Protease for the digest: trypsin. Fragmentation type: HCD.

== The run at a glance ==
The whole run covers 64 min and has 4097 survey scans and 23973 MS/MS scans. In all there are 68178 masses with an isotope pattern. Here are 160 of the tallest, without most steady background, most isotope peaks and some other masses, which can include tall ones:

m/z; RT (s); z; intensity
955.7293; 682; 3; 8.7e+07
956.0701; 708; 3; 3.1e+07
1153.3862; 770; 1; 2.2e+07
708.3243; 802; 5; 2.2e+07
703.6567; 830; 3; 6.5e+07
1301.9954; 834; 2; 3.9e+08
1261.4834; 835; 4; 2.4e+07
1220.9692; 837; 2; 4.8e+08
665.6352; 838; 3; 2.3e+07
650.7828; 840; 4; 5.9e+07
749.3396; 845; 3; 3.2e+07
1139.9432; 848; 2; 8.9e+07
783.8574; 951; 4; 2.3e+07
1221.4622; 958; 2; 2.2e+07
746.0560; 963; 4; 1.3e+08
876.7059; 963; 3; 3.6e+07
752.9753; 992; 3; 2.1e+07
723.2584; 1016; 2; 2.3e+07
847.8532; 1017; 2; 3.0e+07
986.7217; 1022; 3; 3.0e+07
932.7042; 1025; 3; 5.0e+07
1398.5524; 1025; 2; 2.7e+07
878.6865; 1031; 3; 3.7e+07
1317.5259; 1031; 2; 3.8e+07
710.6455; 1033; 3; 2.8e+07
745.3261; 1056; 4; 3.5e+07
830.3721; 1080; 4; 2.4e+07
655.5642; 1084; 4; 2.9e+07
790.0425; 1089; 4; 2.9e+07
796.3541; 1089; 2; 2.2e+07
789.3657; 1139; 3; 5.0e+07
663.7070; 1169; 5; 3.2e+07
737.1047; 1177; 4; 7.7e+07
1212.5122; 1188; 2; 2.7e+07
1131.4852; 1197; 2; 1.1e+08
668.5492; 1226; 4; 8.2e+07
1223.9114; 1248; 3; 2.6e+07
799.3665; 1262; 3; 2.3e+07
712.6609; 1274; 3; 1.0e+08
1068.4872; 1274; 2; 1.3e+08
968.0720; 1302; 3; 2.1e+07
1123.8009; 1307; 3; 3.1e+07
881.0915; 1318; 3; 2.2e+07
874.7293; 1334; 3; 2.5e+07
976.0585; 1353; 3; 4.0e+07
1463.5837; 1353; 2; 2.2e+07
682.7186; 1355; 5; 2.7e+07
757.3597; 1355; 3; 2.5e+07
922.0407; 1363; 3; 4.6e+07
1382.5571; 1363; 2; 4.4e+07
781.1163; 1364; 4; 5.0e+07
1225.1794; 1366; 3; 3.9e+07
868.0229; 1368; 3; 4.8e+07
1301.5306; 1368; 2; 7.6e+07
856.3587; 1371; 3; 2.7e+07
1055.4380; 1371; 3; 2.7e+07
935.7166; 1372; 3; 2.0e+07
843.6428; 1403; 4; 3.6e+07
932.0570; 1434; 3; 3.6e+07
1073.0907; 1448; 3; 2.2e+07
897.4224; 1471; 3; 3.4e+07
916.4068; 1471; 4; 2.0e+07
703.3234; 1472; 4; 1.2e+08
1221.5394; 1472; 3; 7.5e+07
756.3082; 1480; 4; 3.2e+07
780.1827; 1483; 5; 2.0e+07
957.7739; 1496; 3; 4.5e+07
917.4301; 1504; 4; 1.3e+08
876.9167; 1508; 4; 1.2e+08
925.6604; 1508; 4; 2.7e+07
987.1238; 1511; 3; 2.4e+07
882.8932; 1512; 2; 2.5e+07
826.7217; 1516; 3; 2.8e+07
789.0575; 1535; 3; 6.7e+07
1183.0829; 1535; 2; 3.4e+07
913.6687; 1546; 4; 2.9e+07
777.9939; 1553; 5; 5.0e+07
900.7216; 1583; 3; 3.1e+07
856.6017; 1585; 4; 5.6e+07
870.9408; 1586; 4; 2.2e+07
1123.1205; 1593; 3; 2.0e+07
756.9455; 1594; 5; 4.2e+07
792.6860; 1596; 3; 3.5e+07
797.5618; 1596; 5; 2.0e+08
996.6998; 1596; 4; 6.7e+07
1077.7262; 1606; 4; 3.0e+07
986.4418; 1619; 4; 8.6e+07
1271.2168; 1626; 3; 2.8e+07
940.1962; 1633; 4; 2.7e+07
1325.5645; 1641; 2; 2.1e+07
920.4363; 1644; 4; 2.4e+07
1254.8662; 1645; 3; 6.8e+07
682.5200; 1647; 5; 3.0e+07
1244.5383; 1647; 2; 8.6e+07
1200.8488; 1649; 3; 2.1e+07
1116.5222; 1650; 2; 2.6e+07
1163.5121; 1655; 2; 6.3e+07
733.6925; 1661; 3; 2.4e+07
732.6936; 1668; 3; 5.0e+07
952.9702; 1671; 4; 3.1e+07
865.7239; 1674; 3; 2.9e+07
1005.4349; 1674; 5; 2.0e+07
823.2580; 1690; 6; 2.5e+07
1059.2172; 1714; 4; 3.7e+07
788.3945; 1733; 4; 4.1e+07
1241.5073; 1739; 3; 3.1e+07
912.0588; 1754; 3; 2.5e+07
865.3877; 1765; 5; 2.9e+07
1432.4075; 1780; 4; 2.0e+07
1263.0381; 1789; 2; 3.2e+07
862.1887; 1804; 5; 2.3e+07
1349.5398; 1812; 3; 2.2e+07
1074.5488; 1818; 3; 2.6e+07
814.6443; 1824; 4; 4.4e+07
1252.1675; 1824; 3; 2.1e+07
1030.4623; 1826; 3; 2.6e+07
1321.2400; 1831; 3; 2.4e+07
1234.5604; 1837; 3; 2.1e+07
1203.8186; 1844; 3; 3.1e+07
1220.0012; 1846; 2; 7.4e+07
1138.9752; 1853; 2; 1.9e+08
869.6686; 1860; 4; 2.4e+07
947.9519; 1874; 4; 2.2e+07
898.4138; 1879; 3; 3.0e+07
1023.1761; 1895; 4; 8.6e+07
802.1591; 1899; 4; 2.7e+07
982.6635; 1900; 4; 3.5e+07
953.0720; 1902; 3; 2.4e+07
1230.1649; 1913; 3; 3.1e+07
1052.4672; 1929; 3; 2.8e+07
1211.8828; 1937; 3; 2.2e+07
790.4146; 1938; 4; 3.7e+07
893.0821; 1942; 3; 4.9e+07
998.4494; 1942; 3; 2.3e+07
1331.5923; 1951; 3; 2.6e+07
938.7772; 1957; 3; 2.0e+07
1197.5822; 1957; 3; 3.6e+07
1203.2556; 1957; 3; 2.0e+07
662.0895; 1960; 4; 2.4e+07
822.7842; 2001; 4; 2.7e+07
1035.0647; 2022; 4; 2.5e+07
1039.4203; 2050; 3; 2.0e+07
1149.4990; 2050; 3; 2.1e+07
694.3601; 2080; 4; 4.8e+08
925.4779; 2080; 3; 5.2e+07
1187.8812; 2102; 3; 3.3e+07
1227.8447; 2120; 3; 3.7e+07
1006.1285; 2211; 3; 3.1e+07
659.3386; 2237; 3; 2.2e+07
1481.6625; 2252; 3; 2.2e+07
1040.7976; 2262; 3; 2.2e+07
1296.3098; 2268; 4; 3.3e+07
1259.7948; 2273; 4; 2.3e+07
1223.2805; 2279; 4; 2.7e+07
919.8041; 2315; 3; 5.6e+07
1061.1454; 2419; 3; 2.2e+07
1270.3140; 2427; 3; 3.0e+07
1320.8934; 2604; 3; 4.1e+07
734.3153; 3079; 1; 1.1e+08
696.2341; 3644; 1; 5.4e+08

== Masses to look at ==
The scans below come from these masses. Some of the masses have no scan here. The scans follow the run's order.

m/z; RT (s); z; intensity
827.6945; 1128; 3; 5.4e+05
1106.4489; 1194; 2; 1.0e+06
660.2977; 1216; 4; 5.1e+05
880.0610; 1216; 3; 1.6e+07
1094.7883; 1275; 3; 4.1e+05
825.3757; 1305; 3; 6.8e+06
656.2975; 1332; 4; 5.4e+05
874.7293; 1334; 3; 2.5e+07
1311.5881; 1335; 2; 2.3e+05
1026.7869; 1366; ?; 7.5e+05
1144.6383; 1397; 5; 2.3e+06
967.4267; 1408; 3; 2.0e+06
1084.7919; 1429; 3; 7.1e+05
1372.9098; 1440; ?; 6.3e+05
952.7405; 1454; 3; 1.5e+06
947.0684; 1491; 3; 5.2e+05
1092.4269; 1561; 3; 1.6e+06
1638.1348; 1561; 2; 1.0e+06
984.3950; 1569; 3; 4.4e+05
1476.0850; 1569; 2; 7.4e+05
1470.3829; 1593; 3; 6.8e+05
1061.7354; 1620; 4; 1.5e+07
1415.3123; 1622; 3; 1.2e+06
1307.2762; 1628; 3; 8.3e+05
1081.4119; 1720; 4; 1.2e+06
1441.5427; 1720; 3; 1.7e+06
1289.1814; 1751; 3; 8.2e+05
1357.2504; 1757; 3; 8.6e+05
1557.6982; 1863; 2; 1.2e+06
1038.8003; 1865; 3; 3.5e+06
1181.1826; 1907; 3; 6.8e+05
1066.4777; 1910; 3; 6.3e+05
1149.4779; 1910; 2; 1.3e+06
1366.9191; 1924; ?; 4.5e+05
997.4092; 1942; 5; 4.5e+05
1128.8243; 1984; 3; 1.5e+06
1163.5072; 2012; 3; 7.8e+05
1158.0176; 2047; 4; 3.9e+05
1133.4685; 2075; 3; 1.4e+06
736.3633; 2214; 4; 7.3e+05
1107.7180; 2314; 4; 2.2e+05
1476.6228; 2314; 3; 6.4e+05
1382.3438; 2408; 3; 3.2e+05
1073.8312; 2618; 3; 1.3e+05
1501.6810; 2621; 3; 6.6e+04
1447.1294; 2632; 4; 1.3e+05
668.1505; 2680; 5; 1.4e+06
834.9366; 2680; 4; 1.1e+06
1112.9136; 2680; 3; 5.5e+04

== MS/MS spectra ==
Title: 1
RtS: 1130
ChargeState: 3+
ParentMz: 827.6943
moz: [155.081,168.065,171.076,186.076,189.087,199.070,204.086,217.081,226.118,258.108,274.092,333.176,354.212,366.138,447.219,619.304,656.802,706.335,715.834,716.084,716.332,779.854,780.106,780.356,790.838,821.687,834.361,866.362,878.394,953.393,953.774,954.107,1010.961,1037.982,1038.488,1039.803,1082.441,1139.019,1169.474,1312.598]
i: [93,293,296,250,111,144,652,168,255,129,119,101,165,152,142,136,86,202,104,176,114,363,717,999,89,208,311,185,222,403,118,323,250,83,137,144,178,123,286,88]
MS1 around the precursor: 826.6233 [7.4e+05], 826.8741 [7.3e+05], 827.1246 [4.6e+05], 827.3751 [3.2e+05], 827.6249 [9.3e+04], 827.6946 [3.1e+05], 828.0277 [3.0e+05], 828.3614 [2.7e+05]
Assignments: 953.39 -> y9, 834.36 -> y17(2+), 1169.47 -> y11, 1010.96 -> y20(2+), 821.69 -> p-H2O(3+), 706.34 -> y7, 866.36 -> y8, 1082.44 -> y10, 217.08 -> b2, 354.21 -> PQK internal, 199.07 -> b2-H2O, 447.22 -> y4, 619.30 -> y6, 189.09 -> a2, 333.18 -> y3, 1312.60 -> b13, 656.80 -> b13(2+)
Candidate: ESEDPQKPGSSGLSESC(cam)STANGEK
Conf.: high

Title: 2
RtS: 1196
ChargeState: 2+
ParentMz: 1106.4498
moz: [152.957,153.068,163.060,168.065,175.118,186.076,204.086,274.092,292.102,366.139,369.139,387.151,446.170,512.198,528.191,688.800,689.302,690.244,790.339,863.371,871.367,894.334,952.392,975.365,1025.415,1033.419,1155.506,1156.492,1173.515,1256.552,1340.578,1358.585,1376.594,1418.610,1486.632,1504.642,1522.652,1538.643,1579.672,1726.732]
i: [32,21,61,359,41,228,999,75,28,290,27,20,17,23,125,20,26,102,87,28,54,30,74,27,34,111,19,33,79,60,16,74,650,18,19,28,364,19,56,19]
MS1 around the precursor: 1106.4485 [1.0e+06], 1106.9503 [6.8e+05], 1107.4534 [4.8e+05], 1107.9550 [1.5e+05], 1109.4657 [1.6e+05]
Assignments: 204.09 -> HexNAc oxonium, 1376.59 -> Y1, 1522.65 -> Y1+Fuc, 168.07 -> HexNAc-2H2O oxonium, 366.14 -> HexHexNAc oxonium, 186.08 -> HexNAc-H2O oxonium, 528.19 -> Hex2HexNAc oxonium, 1033.42 -> Y5(2+), 790.34 -> Y2(2+), 1173.52 -> Y0, 952.39 -> Y4(2+), 1579.67 -> Y2, 871.37 -> Y3(2+), 175.12 -> y1, 863.37 -> Y2+Fuc(2+), 369.14 -> b3-H2O, 689.30 -> Y1(2+) isotope, 512.20 -> HexHexNAcFuc oxonium, 688.80 -> Y1(2+), 387.15 -> b3
Candidate: EEQFNSTYR with an N-glycan of about 1038 Da, composition not settled
Conf.: high

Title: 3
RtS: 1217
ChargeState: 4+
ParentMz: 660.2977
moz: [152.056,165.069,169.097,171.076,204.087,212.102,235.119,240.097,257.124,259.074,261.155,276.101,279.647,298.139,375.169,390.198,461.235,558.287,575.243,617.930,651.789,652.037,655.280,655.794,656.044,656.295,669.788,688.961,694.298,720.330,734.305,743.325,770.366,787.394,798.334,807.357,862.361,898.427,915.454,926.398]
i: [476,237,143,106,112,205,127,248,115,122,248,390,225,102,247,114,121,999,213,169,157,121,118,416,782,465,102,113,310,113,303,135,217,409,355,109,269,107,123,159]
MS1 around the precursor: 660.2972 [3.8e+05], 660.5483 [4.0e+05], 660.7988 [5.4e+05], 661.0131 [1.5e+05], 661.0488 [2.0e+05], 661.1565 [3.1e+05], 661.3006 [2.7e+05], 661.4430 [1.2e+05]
Assignments: 558.29 -> y5, 656.04 -> p-NH3(4+), 656.30 -> p-NH3(4+) isotope, 655.79 -> p-H2O(4+), 787.39 -> y7, 276.10 -> b2, 798.33 -> b13(2+), 734.31 -> b12(2+), 862.36 -> b14(2+), 261.16 -> y2, 375.17 -> b3, 279.65 -> y5(2+), 770.37 -> y7-NH3, 212.10 -> b2-CH4SO, 926.40 -> b15(2+), 169.10 -> PA internal, 235.12 -> PH internal, 915.45 -> y8, 259.07 -> b2-NH3, 461.24 -> y4, 257.12 -> QQ internal, 390.20 -> y3, 720.33 -> PHVEEQ internal, 898.43 -> y8-NH3, 669.79 -> b11(2+), 298.14 -> PAE internal
Candidate: M(ox)QVDQEEPHVEEQQQQTPAENK
Conf.: very high

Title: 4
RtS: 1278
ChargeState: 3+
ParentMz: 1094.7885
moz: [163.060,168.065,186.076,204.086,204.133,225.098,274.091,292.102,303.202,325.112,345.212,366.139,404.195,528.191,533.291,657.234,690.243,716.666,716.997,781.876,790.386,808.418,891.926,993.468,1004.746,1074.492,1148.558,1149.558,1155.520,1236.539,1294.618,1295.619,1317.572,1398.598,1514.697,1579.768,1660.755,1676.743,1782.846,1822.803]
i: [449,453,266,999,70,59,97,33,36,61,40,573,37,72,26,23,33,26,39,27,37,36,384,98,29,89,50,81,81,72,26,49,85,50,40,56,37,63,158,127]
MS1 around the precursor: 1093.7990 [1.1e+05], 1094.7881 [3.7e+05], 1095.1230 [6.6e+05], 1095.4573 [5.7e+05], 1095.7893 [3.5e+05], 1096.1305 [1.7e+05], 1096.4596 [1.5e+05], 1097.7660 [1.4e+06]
Assignments: 204.09 -> HexNAc oxonium, 366.14 -> HexHexNAc oxonium, 168.07 -> HexNAc-2H2O oxonium, 891.93 -> Y1(2+), 186.08 -> HexNAc-H2O oxonium, 1782.85 -> Y1, 993.47 -> Y2(2+), 1074.49 -> Y3(2+), 1155.52 -> Y4(2+), 1236.54 -> Y5(2+), 528.19 -> Hex2HexNAc oxonium, 204.13 -> y2, 1579.77 -> Y0, 717.00 -> Y3(3+) isotope, 790.39 -> Y0(2+), 404.20 -> QFQ internal, 808.42 -> y7, 303.20 -> y3, 716.67 -> Y3(3+), 533.29 -> y5
Candidate: LTNNSNQFQTEVGK with an N-glycan of about 1703 Da, composition not settled
Conf.: high

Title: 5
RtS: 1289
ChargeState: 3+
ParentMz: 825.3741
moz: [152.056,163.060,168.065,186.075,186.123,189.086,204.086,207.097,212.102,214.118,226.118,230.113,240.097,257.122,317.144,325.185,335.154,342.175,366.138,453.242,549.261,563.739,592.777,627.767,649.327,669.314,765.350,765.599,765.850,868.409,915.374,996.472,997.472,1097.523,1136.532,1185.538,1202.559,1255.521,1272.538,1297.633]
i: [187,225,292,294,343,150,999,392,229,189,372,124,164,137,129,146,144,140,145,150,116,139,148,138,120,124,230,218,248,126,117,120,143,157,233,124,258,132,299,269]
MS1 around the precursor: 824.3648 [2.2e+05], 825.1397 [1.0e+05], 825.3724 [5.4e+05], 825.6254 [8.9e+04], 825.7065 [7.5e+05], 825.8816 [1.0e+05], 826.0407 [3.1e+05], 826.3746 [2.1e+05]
Assignments: 207.10 -> y2, 186.12 -> a2, 1272.54 -> b12, 1202.56 -> y11, 212.10 -> AGT-H2O internal, 214.12 -> b2, 453.24 -> QPQV internal, 189.09 -> y2-H2O, 325.19 -> PQV internal, 335.15 -> y3, 342.18 -> b3, 1255.52 -> b12-NH3, 317.14 -> y3-H2O, 1185.54 -> y11-NH3, 230.11 -> AGT internal, 669.31 -> PQVQTD internal, 915.37 -> b8
Candidate: NVQQDNSEAGTQPQVQTDAQQTS
Conf.: high

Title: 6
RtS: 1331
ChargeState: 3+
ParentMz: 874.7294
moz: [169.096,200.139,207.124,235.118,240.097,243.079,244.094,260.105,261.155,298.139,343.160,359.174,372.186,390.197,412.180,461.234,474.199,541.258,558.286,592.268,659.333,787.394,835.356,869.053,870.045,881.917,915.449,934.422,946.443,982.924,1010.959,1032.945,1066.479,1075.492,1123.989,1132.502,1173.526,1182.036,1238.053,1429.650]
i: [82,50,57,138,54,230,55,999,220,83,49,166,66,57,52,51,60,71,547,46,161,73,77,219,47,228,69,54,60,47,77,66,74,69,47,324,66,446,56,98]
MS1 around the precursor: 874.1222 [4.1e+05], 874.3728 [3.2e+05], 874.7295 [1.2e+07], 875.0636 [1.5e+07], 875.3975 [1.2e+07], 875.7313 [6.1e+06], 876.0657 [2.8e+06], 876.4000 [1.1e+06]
Relative to scan 3, this peptide measures about 16.00 Da lighter. Recurring here: scan 3's y2, y3, y4, y5, y7 and y8. Shifted by that mass: scan 3's b2 to 260.11, b3 to 359.17.
Assignments: 260.11 -> b2, 558.29 -> y5, 1182.04 -> y20(2+), 1132.50 -> y19(2+), 243.08 -> b2-NH3, 881.92 -> y15(2+), 261.16 -> y2, 869.05 -> p-NH3(3+), 359.17 -> b3, 659.33 -> y6, 235.12 -> PH internal, 1429.65 -> y12, 298.14 -> PAE internal, 169.10 -> PA internal, 1010.96 -> y17(2+), 1066.48 -> y18-NH3(2+), 787.39 -> y7, 541.26 -> y5-NH3, 915.45 -> y8, 372.19 -> y3-H2O, 1032.95 -> b17(2+), 1173.53 -> y20-NH3(2+), 474.20 -> b4, 946.44 -> y16(2+), 390.20 -> y3, 207.12 -> PH-CO internal, 244.09 -> DQ internal, 412.18 -> PAEN internal, 461.23 -> y4, 343.16 -> QVD internal, 1123.99 -> y19-NH3(2+), 592.27 -> PHVEE internal
Candidate: MQVDQEEPHVEEQQQQTPAENK
Conf.: very high

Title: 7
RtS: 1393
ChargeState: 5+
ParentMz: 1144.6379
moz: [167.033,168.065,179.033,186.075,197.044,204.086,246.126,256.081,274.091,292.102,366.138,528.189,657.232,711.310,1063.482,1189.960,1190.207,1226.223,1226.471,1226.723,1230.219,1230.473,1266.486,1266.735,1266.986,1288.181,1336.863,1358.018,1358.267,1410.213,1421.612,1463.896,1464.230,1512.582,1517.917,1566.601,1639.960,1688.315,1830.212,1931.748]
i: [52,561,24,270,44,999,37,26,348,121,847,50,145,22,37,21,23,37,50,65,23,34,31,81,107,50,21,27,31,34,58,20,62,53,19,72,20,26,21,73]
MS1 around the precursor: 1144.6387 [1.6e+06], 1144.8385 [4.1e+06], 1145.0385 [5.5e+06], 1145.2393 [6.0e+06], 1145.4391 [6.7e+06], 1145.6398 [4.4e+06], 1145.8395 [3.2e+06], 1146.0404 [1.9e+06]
Assignments: no ion series assigned
Candidate: unknown

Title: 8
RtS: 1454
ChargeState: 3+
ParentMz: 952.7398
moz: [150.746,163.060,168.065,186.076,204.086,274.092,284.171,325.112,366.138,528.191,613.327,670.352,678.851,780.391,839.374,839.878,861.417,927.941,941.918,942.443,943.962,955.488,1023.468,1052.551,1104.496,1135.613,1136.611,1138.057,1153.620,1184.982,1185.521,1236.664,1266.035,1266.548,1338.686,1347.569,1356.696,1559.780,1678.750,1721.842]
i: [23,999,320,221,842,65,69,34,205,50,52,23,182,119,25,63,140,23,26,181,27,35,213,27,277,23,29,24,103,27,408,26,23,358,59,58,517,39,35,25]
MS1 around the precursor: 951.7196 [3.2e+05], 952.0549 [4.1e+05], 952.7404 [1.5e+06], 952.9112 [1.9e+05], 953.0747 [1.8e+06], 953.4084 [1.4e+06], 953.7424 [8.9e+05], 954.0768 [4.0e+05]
Assignments: 204.09 -> HexNAc oxonium, 1356.70 -> Y1, 168.07 -> HexNAc-2H2O oxonium, 186.08 -> HexNAc-H2O oxonium, 1023.47 -> Y5(2+), 366.14 -> HexHexNAc oxonium, 678.85 -> Y1(2+), 942.44 -> Y4(2+), 861.42 -> Y3(2+), 780.39 -> Y2(2+), 1153.62 -> Y0, 284.17 -> y2, 613.33 -> y5, 528.19 -> Hex2HexNAc oxonium, 1559.78 -> Y2, 1721.84 -> Y3
Candidate: EAINITLDHK carrying about 1703 Da of N-glycan of unsettled composition
Conf.: high

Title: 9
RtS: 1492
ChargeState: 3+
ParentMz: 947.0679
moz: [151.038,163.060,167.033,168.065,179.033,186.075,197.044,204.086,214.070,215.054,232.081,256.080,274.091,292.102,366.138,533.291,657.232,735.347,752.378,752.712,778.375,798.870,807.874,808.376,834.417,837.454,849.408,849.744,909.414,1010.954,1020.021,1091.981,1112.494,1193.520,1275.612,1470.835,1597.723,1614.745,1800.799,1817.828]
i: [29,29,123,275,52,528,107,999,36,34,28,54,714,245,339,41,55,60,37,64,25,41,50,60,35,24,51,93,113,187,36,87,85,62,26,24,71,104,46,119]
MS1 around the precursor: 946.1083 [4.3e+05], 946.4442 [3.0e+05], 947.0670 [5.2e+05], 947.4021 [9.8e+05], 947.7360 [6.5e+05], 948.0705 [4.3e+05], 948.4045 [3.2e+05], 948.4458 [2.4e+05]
Assignments: no ion series assigned
Candidate: no confident match

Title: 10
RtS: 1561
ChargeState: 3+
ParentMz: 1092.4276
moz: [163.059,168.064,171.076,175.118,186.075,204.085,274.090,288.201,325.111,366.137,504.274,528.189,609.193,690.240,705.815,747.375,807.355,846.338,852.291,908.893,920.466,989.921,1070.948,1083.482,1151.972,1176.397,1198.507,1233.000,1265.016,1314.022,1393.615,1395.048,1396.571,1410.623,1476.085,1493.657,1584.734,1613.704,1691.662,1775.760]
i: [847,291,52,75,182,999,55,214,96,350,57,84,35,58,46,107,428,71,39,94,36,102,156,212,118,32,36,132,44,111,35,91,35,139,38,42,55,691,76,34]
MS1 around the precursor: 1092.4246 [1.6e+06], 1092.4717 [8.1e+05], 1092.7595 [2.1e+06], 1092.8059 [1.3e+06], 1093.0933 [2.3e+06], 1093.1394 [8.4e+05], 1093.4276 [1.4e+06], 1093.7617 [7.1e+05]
Assignments: 204.09 -> HexNAc oxonium, 1613.70 -> Y1, 807.36 -> Y1(2+), 366.14 -> HexHexNAc oxonium, 168.06 -> HexNAc-2H2O oxonium, 288.20 -> y2, 186.08 -> HexNAc-H2O oxonium, 1070.95 -> Y4(2+), 1410.62 -> Y0, 1151.97 -> Y5(2+), 989.92 -> Y3(2+), 908.89 -> Y2(2+), 528.19 -> Hex2HexNAc oxonium, 175.12 -> y1, 504.27 -> y4, 705.82 -> Y0(2+)
Candidate: MSVC(cam)TDNVTDLR, glycosylated (about 1865 Da of glycan, composition uncertain)
Conf.: high

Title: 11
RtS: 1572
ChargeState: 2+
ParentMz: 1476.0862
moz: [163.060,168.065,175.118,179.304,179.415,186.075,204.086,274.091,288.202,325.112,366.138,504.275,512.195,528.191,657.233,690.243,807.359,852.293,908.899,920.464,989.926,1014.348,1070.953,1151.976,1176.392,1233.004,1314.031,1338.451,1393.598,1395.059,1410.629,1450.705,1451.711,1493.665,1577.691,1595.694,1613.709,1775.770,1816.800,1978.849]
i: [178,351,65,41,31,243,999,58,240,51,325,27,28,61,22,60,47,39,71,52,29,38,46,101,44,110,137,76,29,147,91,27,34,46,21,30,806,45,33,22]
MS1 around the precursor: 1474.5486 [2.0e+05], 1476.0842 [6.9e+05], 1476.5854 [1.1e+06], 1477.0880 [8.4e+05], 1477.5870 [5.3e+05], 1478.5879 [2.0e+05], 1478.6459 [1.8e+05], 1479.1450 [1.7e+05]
Assignments: 204.09 -> HexNAc oxonium, 1613.71 -> Y1, 168.07 -> HexNAc-2H2O oxonium, 366.14 -> HexHexNAc oxonium, 186.08 -> HexNAc-H2O oxonium, 288.20 -> y2, 1151.98 -> Y5(2+), 1410.63 -> Y0, 908.90 -> Y2(2+), 175.12 -> y1, 528.19 -> Hex2HexNAc oxonium, 807.36 -> Y1(2+), 1070.95 -> Y4(2+), 1816.80 -> Y2, 989.93 -> Y3(2+), 504.28 -> y4, 1978.85 -> Y3
Candidate: MSVC(cam)TDNVTDLR, glycosylated (about 1541 Da of glycan, composition uncertain)
Conf.: high

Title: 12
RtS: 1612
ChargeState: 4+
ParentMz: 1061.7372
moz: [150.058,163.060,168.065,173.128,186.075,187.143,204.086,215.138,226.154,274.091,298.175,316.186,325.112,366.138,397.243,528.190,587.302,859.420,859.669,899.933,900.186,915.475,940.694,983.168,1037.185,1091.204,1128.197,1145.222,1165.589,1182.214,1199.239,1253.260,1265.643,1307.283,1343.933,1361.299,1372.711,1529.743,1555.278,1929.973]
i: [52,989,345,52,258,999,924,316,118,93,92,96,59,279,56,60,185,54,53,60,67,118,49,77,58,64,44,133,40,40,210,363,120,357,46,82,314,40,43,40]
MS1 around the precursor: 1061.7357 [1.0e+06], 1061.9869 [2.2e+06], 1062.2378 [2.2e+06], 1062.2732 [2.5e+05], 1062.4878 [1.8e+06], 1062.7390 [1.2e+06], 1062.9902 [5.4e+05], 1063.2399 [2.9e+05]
Assignments: no ion series assigned
Candidate: not identified

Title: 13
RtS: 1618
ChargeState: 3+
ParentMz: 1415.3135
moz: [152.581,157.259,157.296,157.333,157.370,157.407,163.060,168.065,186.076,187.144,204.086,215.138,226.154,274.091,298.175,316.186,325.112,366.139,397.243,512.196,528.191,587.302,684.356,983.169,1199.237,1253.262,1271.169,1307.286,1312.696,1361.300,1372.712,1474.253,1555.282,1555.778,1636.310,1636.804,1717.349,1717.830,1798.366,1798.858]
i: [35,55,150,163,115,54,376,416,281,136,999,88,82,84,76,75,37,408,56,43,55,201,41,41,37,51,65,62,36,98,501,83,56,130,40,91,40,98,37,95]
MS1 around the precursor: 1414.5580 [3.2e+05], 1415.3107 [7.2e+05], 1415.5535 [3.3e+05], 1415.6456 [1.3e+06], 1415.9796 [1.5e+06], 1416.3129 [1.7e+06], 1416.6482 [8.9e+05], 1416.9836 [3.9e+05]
Assignments: no ion series assigned
Candidate: unknown

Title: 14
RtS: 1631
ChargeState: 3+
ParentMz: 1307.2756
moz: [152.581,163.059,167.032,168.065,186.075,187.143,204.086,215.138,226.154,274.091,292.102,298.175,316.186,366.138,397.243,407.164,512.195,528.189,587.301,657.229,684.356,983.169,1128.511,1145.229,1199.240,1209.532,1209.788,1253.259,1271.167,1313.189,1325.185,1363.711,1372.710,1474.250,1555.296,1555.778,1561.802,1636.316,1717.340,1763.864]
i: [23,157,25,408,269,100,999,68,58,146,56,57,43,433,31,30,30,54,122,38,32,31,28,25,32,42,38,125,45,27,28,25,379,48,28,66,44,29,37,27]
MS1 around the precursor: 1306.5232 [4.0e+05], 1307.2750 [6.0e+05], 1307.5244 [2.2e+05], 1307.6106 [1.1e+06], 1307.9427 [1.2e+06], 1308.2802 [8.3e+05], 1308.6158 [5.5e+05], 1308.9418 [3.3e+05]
Assignments: no ion series assigned
Candidate: unassigned

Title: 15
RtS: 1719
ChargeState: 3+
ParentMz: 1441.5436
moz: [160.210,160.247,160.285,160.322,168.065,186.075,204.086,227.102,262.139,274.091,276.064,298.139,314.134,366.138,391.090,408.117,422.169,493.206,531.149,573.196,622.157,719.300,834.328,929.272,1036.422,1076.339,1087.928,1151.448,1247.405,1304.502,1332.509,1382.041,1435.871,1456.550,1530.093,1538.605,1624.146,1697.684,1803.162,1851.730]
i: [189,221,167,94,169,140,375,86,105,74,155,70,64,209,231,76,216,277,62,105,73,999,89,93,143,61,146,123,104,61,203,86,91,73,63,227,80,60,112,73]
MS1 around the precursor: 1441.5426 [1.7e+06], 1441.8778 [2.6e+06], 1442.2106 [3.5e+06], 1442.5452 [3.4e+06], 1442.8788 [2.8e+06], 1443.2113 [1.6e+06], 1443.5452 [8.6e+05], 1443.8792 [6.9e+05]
Assignments: 719.30 -> y6, 493.21 -> y4, 391.09 -> b3, 1538.61 -> y27(2+), 422.17 -> y3, 1332.51 -> y23(2+), 276.06 -> b2, 1087.93 -> y18(2+), 1036.42 -> y9, 1151.45 -> y10, 573.20 -> PEAC(cam)D internal, 262.14 -> y2, 1247.41 -> b11, 929.27 -> b8, 1435.87 -> p-NH3(3+), 834.33 -> y7, 1382.04 -> y24(2+), 227.10 -> PE internal, 1624.15 -> y29(2+), 622.16 -> b5, 298.14 -> PEA internal, 314.13 -> PSE internal, 1530.09 -> y27-NH3(2+), 1076.34 -> b9, 1697.68 -> y30(2+)
Candidate: C(cam)DDC(cam)ASGYFGNPSEVGGSC(cam)QPC(cam)QC(cam)HNNIDTTDPEAC(cam)DK
Conf.: high

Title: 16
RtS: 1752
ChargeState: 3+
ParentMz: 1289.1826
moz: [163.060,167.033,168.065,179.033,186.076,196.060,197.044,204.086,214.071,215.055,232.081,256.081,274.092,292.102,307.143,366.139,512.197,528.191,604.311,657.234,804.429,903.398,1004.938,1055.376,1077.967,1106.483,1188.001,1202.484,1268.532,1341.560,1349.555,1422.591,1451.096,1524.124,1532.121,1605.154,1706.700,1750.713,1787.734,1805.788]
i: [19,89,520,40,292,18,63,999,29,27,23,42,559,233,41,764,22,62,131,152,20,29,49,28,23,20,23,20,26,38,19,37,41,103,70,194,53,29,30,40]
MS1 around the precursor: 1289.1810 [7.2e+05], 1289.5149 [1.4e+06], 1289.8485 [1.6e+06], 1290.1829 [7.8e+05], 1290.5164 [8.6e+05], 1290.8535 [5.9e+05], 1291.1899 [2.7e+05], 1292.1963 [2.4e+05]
Assignments: 204.09 -> HexNAc oxonium, 366.14 -> HexHexNAc oxonium, 274.09 -> NeuAc-H2O oxonium, 168.07 -> HexNAc-2H2O oxonium, 186.08 -> HexNAc-H2O oxonium, 292.10 -> NeuAc oxonium, 657.23 -> HexHexNAcNeuAc oxonium, 604.31 -> y5, 528.19 -> Hex2HexNAc oxonium, 1004.94 -> Y1(2+), 307.14 -> y2, 1805.79 -> Y0, 903.40 -> Y0(2+), 1268.53 -> Y4(2+), 1077.97 -> Y1+Fuc(2+), 512.20 -> HexHexNAcFuc oxonium, 1106.48 -> Y2(2+), 1202.48 -> b10, 804.43 -> y7, 1349.56 -> Y5(2+)
Candidate: WNDSPC(cam)NQSLPSIC(cam)K with an N-glycan of composition HexNAc4Hex5Fuc1NeuAc1 (+2059.735 Da); the site is not settled
Conf.: high

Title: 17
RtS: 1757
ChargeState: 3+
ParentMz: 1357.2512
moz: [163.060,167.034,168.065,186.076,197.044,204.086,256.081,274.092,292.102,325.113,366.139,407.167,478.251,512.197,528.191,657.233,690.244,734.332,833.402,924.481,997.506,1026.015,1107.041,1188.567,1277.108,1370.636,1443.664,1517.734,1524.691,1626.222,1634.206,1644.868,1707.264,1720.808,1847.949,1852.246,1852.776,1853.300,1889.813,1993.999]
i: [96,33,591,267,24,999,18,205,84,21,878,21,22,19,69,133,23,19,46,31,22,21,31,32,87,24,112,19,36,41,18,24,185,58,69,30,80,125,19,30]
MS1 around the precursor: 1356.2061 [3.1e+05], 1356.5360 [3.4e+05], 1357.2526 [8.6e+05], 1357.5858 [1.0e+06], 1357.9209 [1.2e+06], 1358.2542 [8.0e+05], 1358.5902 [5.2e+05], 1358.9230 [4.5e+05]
Assignments: no ion series assigned
Candidate: unassigned

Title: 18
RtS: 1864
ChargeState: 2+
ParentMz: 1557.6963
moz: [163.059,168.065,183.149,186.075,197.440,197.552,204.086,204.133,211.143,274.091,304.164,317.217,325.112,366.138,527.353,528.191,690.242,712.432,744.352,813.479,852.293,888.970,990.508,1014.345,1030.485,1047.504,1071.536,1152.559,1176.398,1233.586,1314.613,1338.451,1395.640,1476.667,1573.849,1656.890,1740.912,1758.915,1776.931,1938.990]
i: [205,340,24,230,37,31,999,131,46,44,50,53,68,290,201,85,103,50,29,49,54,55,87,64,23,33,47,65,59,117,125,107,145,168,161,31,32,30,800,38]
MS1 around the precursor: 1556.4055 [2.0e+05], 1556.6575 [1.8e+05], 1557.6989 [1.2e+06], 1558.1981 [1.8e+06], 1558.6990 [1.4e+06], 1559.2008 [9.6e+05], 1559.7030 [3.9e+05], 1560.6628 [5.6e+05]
Assignments: 204.09 -> HexNAc oxonium, 1776.93 -> Y1, 168.07 -> HexNAc-2H2O oxonium, 366.14 -> HexHexNAc oxonium, 186.08 -> HexNAc-H2O oxonium, 527.35 -> y5, 1573.85 -> Y0, 204.13 -> y2, 1233.59 -> Y5(2+), 990.51 -> Y2(2+), 528.19 -> Hex2HexNAc oxonium, 1152.56 -> Y4(2+), 888.97 -> Y1(2+), 317.22 -> y3, 304.16 -> b3, 712.43 -> y7, 813.48 -> y8, 1071.54 -> Y3(2+), 211.14 -> PL internal, 1047.50 -> b10, 744.35 -> b7-NH3, 183.15 -> PL-CO internal, 1030.49 -> b10-NH3
Candidate: GVFITNETGQPLIGK with an N-glycan of about 1541 Da, composition not settled
Conf.: high

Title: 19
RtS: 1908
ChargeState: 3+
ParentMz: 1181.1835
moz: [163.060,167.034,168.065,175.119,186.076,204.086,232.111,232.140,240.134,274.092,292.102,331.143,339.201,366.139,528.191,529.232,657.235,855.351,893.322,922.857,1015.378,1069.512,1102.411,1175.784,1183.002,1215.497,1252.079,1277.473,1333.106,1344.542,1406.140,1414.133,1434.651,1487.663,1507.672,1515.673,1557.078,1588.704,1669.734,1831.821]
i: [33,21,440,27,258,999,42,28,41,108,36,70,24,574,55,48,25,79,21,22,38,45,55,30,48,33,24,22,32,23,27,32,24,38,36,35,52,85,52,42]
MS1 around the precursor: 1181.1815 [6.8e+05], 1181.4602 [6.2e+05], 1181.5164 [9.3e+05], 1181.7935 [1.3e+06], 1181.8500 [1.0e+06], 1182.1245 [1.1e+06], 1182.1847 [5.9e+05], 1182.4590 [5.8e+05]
Assignments: no ion series assigned
Candidate: no peptide assigned

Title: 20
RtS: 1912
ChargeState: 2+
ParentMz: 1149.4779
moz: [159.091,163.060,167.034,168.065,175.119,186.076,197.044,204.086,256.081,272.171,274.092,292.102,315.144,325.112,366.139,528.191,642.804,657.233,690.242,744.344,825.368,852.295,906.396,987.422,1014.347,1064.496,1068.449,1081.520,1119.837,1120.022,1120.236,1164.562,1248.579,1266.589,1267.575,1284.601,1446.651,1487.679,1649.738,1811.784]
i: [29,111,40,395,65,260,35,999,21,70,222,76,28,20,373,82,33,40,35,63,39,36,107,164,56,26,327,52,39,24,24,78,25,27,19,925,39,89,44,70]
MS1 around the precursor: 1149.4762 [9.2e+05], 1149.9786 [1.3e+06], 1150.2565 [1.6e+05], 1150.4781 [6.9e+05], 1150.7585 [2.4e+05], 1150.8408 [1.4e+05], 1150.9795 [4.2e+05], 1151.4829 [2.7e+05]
Assignments: 204.09 -> HexNAc oxonium, 1284.60 -> Y1, 168.07 -> HexNAc-2H2O oxonium, 366.14 -> HexHexNAc oxonium, 186.08 -> HexNAc-H2O oxonium, 987.42 -> Y5(2+), 906.40 -> Y4(2+), 1487.68 -> Y2, 528.19 -> Hex2HexNAc oxonium, 1811.78 -> Y4, 175.12 -> y1, 744.34 -> Y2(2+), 1081.52 -> Y0, 1649.74 -> Y3, 825.37 -> Y3(2+), 642.80 -> Y1(2+), 159.09 -> W immonium, 315.14 -> b2
Candidate: WQMNFTVR plus an N-glycan near 1216 Da; its composition is open
Conf.: high

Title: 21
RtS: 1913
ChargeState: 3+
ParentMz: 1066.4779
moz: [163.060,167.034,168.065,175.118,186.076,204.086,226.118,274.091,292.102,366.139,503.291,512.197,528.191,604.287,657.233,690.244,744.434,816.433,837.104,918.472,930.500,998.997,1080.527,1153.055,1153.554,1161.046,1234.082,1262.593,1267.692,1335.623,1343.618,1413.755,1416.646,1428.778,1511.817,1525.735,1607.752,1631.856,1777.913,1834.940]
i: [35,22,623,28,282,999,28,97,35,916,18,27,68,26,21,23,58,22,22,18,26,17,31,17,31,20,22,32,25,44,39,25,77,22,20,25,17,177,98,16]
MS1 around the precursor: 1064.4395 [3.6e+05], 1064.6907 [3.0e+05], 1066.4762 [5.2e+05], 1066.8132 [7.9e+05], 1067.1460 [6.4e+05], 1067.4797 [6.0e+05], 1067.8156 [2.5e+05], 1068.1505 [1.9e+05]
Assignments: 204.09 -> HexNAc oxonium, 366.14 -> HexHexNAc oxonium, 168.07 -> HexNAc-2H2O oxonium, 186.08 -> HexNAc-H2O oxonium, 1631.86 -> Y1, 1777.91 -> Y1+Fuc, 528.19 -> Hex2HexNAc oxonium, 744.43 -> y6, 175.12 -> y1, 512.20 -> HexHexNAcFuc oxonium, 930.50 -> y8, 1428.78 -> Y0, 816.43 -> Y1(2+), 1161.05 -> Y5(2+), 503.29 -> y4, 999.00 -> Y3(2+), 1834.94 -> Y2
Candidate: LNASIADLQSQLR, glycosylated (about 1769 Da of glycan, composition uncertain)
Conf.: high

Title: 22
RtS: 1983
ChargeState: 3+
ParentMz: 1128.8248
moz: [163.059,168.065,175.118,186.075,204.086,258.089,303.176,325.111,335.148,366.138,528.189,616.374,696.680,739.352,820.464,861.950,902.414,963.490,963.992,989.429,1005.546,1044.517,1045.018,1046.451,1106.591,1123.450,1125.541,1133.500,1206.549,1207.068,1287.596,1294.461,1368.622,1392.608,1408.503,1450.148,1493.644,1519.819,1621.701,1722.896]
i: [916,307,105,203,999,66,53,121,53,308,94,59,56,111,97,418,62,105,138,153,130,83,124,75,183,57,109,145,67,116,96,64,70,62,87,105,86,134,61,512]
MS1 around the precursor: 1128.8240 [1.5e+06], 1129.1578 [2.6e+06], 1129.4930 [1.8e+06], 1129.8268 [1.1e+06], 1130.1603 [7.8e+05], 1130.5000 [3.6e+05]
Assignments: 204.09 -> HexNAc oxonium, 1722.90 -> Y1, 861.95 -> Y1(2+), 366.14 -> HexHexNAc oxonium, 168.07 -> HexNAc-2H2O oxonium, 186.08 -> HexNAc-H2O oxonium, 1106.59 -> y10, 963.99 -> Y2(2+) isotope, 1519.82 -> Y0, 1005.55 -> y9, 1045.02 -> Y3(2+) isotope, 1125.54 -> Y4(2+), 175.12 -> y1, 963.49 -> Y2(2+), 820.46 -> y7, 528.19 -> Hex2HexNAc oxonium, 1044.52 -> Y3(2+), 616.37 -> y5, 696.68 -> Y3(3+), 303.18 -> y2
Candidate: SIN(HexNAc2Hex9)VTGQGFSLIQR
Conf.: high

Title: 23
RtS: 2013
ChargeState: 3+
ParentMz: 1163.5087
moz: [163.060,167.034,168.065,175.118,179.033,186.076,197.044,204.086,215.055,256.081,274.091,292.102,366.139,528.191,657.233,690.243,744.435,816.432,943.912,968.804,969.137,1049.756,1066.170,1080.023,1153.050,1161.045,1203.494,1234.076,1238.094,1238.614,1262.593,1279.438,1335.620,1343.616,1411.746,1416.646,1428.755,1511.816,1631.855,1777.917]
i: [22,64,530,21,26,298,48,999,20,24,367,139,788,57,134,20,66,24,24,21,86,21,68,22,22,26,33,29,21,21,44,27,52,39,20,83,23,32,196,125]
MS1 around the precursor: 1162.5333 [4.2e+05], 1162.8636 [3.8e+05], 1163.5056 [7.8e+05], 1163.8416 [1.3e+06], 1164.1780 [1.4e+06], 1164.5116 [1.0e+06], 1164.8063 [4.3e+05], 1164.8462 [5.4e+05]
Assignments: no ion series assigned
Candidate: no reliable match

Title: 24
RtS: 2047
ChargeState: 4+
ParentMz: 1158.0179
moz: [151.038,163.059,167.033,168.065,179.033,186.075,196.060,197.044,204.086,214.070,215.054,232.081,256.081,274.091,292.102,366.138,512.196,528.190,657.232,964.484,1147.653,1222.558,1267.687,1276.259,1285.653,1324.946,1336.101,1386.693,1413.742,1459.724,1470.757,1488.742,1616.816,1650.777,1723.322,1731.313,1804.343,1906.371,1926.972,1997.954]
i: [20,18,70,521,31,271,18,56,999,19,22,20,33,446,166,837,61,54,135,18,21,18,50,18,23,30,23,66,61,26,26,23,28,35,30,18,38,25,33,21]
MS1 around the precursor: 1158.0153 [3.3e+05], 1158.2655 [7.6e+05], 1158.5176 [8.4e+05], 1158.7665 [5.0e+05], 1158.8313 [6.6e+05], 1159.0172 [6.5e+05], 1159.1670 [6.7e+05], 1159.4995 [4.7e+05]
Assignments: no ion series assigned
Candidate: no reliable match

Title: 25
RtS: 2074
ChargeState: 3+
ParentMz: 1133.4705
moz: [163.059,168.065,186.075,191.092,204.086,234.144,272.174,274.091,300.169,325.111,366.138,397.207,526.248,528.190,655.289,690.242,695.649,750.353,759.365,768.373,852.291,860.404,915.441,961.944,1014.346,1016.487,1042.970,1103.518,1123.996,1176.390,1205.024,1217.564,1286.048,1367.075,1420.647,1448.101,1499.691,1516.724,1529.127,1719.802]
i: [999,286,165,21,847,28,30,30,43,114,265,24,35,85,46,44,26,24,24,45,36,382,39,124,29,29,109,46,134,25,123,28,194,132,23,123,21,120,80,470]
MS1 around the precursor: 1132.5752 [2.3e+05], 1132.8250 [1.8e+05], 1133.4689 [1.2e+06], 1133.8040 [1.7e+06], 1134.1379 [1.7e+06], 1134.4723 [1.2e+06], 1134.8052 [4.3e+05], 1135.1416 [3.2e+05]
Assignments: 204.09 -> HexNAc oxonium, 1719.80 -> Y1, 860.40 -> Y1(2+), 168.07 -> HexNAc-2H2O oxonium, 366.14 -> HexHexNAc oxonium, 186.08 -> HexNAc-H2O oxonium, 1124.00 -> Y4(2+), 961.94 -> Y2(2+), 1205.02 -> Y5(2+), 1516.72 -> Y0, 1042.97 -> Y3(2+), 528.19 -> Hex2HexNAc oxonium, 1103.52 -> y9, 655.29 -> y5, 768.37 -> y6, 300.17 -> b2, 915.44 -> y7, 526.25 -> y4, 272.17 -> a2, 274.09 -> NeuAc-H2O oxonium, 1016.49 -> y8, 234.14 -> y2, 1217.56 -> y10, 695.65 -> Y3(3+), 397.21 -> y3
Candidate: LWNSTFLEEYSK with an N-glycan of about 1882 Da, composition not settled
Conf.: high

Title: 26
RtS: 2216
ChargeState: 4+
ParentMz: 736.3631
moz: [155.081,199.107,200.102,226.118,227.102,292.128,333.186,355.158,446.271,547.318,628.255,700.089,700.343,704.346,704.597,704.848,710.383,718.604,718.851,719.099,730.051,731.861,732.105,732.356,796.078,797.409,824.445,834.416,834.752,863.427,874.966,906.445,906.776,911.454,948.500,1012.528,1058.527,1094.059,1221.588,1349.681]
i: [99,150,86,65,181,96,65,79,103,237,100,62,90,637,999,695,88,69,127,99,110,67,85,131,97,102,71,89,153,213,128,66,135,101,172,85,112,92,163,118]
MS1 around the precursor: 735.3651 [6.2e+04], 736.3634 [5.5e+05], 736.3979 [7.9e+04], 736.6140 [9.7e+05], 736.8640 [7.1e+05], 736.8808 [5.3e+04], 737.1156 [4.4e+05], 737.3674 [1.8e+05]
Assignments: 704.60 -> y24(4+) isotope, 704.85 -> y24(4+) 2nd isotope, 704.35 -> y24(4+), 547.32 -> y5, 863.43 -> y22(3+), 948.50 -> y16(2+), 1221.59 -> y10, 834.75 -> y21(3+) isotope, 906.78 -> y23(3+) isotope, 732.36 -> p-NH3(4+) isotope, 874.97 -> y15(2+), 718.85 -> y25(4+) isotope, 1349.68 -> y11, 1058.53 -> y9, 446.27 -> y4, 797.41 -> y7, 911.45 -> y8, 628.26 -> b7, 719.10 -> y25(4+) 2nd isotope, 796.08 -> y20(3+), 1094.06 -> y18(2+), 834.42 -> y21(3+), 710.38 -> y6, 732.11 -> p-NH3(4+), 1012.53 -> y17(2+), 355.16 -> b4, 824.45 -> y14(2+), 718.60 -> y25(4+), 731.86 -> p-H2O(4+), 906.45 -> y23(3+), 333.19 -> y3, 226.12 -> b3
Candidate: AGPESDAQYQFTGIKKYFNSYTLTGR
Conf.: very high

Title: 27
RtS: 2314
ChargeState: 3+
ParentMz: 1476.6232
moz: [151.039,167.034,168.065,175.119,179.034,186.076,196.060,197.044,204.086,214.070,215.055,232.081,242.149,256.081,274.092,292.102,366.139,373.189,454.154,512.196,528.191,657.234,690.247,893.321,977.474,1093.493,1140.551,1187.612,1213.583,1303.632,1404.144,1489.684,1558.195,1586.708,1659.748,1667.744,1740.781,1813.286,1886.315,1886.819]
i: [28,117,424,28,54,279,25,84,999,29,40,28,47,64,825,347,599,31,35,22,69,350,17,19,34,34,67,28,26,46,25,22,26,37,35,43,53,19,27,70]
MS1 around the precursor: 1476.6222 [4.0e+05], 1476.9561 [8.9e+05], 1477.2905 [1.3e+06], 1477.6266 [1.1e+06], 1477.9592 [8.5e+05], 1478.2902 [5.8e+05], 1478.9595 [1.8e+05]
Assignments: 204.09 -> HexNAc oxonium, 274.09 -> NeuAc-H2O oxonium, 366.14 -> HexHexNAc oxonium, 168.07 -> HexNAc-2H2O oxonium, 657.23 -> HexHexNAcNeuAc oxonium, 292.10 -> NeuAc oxonium, 186.08 -> HexNAc-H2O oxonium, 528.19 -> Hex2HexNAc oxonium, 1140.55 -> Y1(2+), 242.15 -> b2, 977.47 -> b9, 373.19 -> b3, 175.12 -> y1, 1187.61 -> b11, 1213.58 -> Y1+Fuc(2+), 1404.14 -> Y4(2+), 512.20 -> HexHexNAcFuc oxonium
Candidate: IQMLSFAGEPLPQN(HexNAc4Hex5Fuc1NeuAc2)SSMAR
Conf.: high

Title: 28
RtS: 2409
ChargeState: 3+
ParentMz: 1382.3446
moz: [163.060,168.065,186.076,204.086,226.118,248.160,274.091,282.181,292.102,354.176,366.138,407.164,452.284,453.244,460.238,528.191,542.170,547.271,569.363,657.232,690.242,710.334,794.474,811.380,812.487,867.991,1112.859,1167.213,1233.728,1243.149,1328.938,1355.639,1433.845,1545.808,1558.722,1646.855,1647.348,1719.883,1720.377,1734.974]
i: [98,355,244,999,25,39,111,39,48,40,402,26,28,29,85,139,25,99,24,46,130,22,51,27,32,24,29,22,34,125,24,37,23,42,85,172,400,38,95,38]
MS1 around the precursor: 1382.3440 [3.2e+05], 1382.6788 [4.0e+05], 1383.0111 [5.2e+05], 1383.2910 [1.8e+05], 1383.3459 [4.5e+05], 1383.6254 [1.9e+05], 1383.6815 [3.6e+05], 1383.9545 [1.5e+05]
Assignments: no ion series assigned
Candidate: unassigned

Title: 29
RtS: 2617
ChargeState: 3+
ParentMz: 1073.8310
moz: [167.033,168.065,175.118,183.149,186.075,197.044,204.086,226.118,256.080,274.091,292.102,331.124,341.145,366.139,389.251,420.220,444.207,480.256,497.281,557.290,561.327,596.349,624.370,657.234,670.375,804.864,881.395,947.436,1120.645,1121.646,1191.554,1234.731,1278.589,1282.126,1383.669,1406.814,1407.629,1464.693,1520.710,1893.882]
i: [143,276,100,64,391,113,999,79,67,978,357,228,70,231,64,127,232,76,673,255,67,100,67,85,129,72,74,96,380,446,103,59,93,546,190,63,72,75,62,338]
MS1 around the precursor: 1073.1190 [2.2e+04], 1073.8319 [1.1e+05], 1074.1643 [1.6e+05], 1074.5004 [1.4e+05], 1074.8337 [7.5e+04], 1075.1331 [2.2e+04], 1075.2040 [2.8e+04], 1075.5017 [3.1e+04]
Assignments: 204.09 -> HexNAc oxonium, 274.09 -> NeuAc-H2O oxonium, 1282.13 -> Y0(2+), 186.08 -> HexNAc-H2O oxonium, 292.10 -> NeuAc oxonium, 1893.88 -> y18, 168.07 -> HexNAc-2H2O oxonium, 557.29 -> b5, 444.21 -> b4, 366.14 -> HexHexNAc oxonium, 331.12 -> b3, 1383.67 -> Y1(2+), 670.38 -> b6, 420.22 -> y4, 1191.55 -> y12, 175.12 -> y1, 947.44 -> y18(2+), 1278.59 -> y13, 657.23 -> HexHexNAcNeuAc oxonium, 881.40 -> y9, 1407.63 -> y14, 1520.71 -> y15
Candidate: SDQLILPFELESPNVATSSDSGTR with O-linked sugar of composition HexNAc1Hex1NeuAc1 (+656.228 Da); the site is not settled
Conf.: high

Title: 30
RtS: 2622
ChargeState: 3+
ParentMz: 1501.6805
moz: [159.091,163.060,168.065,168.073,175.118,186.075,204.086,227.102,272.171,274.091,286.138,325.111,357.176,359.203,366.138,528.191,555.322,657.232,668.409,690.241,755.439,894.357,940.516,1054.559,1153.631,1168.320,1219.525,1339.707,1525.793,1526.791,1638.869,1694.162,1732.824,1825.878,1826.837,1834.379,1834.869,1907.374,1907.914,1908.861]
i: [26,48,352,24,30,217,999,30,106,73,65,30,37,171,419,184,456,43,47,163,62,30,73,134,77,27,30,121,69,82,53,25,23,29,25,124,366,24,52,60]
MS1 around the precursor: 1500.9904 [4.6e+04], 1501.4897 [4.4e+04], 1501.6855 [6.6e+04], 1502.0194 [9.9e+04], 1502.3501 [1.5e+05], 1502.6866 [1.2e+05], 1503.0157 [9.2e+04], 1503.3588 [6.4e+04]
Assignments: 204.09 -> HexNAc oxonium, 555.32 -> y5, 366.14 -> HexHexNAc oxonium, 1834.87 -> Y1(2+) isotope, 168.07 -> HexNAc-2H2O oxonium, 186.08 -> HexNAc-H2O oxonium, 528.19 -> Hex2HexNAc oxonium, 359.20 -> y3, 1054.56 -> y10, 1834.38 -> Y1(2+), 1339.71 -> y12, 272.17 -> y2, 1526.79 -> y13 isotope, 1153.63 -> y11, 940.52 -> y9, 1525.79 -> y13, 286.14 -> b3, 755.44 -> y7, 1638.87 -> y14, 668.41 -> y6, 357.18 -> b4, 175.12 -> y1, 894.36 -> b8, 1219.53 -> b11, 227.10 -> EP internal, 159.09 -> W immonium, 1732.82 -> Y0(2+)
Candidate: DAVAFTC(cam)EPEVQNTTYLWWVNGQSLPVSPR, glycosylated (about 1038 Da of glycan, composition uncertain)
Conf.: high

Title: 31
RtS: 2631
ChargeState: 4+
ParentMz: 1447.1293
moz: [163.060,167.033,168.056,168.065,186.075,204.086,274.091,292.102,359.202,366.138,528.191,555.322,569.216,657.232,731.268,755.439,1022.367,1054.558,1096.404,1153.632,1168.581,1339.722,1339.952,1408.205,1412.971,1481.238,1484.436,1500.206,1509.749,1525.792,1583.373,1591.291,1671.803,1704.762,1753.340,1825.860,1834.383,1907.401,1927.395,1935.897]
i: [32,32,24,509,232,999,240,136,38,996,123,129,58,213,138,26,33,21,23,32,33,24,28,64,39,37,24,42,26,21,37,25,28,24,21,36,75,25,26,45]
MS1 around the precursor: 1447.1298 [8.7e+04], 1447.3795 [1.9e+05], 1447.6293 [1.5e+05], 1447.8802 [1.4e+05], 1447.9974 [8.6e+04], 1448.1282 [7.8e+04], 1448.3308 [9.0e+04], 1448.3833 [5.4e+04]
Assignments: 204.09 -> HexNAc oxonium, 366.14 -> HexHexNAc oxonium, 168.07 -> HexNAc-2H2O oxonium, 186.08 -> HexNAc-H2O oxonium, 555.32 -> y5, 528.19 -> Hex2HexNAc oxonium, 1834.38 -> Y1(2+), 1935.90 -> Y2(2+), 359.20 -> y3, 1153.63 -> y11, 755.44 -> y7, 1907.40 -> Y1+Fuc(2+), 1339.72 -> y12, 1525.79 -> y13, 1054.56 -> y10
Candidate: DAVAFTC(cam)EPEVQNTTYLWWVNGQSLPVSPR carrying about 2321 Da of N-glycan of unsettled composition
Conf.: high

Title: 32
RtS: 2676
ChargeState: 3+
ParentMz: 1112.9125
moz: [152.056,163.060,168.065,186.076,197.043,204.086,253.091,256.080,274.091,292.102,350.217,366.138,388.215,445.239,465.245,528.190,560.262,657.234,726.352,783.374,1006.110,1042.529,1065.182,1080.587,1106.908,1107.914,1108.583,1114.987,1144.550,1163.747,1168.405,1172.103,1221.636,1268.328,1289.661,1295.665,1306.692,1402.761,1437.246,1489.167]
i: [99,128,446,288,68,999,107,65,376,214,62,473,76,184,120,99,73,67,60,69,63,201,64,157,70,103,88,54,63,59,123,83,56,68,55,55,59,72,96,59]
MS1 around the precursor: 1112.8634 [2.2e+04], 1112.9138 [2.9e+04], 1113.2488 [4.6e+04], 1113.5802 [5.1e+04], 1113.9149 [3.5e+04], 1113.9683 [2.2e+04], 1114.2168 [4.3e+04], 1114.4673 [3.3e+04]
Assignments: 445.24 -> y5, 465.25 -> b4, 388.22 -> y4, 560.26 -> y6, 1402.76 -> y14, 1106.91 -> p-H2O(3+), 783.37 -> b7, 350.22 -> b3, 726.35 -> b6, 1289.66 -> y13
Candidate: VIHDNFGIVEGLMTTVHAITATQKTVDGPSGK
Conf.: high

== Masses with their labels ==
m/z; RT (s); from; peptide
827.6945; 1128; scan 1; ESEDPQKPGSSGLSESC(cam)STANGEK
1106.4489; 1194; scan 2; EEQFNSTYR, glycosylated (about 1038 Da of glycan, composition uncertain)
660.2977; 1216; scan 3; M(ox)QVDQEEPHVEEQQQQTPAENK
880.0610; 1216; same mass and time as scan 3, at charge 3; M(ox)QVDQEEPHVEEQQQQTPAENK
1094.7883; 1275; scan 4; LTNNSNQFQTEVGK with an N-glycan of about 1703 Da, composition not settled
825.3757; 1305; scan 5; NVQQDNSEAGTQPQVQTDAQQTS
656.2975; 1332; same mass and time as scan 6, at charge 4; MQVDQEEPHVEEQQQQTPAENK
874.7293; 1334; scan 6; MQVDQEEPHVEEQQQQTPAENK
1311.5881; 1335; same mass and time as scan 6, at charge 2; MQVDQEEPHVEEQQQQTPAENK
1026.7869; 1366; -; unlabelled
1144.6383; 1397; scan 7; unlabelled
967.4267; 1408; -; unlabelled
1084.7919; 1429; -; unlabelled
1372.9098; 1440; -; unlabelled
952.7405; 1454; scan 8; EAINITLDHK carrying about 1703 Da of N-glycan of unsettled composition
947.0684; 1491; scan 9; unlabelled
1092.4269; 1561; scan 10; MSVC(cam)TDNVTDLR with an N-glycan of about 1865 Da, composition not settled
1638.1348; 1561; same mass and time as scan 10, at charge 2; MSVC(cam)TDNVTDLR with an N-glycan of about 1865 Da, composition not settled
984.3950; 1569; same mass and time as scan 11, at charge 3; MSVC(cam)TDNVTDLR carrying about 1541 Da of N-glycan of unsettled composition
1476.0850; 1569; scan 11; MSVC(cam)TDNVTDLR, glycosylated (about 1541 Da of glycan, composition uncertain)
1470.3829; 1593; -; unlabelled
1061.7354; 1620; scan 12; unlabelled
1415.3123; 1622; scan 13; unlabelled
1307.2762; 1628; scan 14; unlabelled
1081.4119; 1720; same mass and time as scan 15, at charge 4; C(cam)DDC(cam)ASGYFGNPSEVGGSC(cam)QPC(cam)QC(cam)HNNIDTTDPEAC(cam)DK
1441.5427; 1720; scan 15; C(cam)DDC(cam)ASGYFGNPSEVGGSC(cam)QPC(cam)QC(cam)HNNIDTTDPEAC(cam)DK
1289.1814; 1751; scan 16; WNDSPC(cam)NQSLPSIC(cam)K with an N-glycan of composition HexNAc4Hex5Fuc1NeuAc1 (+2059.735 Da) (unlocalised)
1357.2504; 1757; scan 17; unlabelled
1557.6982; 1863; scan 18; GVFITNETGQPLIGK carrying about 1541 Da of N-glycan of unsettled composition
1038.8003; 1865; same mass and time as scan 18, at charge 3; GVFITNETGQPLIGK, glycosylated (about 1541 Da of glycan, composition uncertain)
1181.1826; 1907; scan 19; unlabelled
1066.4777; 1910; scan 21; LNASIADLQSQLR, glycosylated (about 1769 Da of glycan, composition uncertain)
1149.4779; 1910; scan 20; WQMNFTVR carrying about 1216 Da of N-glycan of unsettled composition
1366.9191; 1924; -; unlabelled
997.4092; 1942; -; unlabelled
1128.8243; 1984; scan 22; SIN(HexNAc2Hex9)VTGQGFSLIQR
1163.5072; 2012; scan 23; unlabelled
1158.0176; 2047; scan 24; unlabelled
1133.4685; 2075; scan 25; LWNSTFLEEYSK carrying about 1882 Da of N-glycan of unsettled composition
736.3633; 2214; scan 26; AGPESDAQYQFTGIKKYFNSYTLTGR
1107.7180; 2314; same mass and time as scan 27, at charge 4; IQMLSFAGEPLPQN(HexNAc4Hex5Fuc1NeuAc2)SSMAR
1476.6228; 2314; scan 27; IQMLSFAGEPLPQN(HexNAc4Hex5Fuc1NeuAc2)SSMAR
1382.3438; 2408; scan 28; unlabelled
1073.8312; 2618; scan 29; SDQLILPFELESPNVATSSDSGTR + O-linked sugar of composition HexNAc1Hex1NeuAc1 (+656.228 Da) (site open)
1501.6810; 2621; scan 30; DAVAFTC(cam)EPEVQNTTYLWWVNGQSLPVSPR, glycosylated (about 1038 Da of glycan, composition uncertain)
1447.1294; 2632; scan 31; DAVAFTC(cam)EPEVQNTTYLWWVNGQSLPVSPR, glycosylated (about 2321 Da of glycan, composition uncertain)
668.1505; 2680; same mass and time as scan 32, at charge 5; VIHDNFGIVEGLMTTVHAITATQKTVDGPSGK
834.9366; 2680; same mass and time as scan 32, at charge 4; VIHDNFGIVEGLMTTVHAITATQKTVDGPSGK
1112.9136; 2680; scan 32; VIHDNFGIVEGLMTTVHAITATQKTVDGPSGK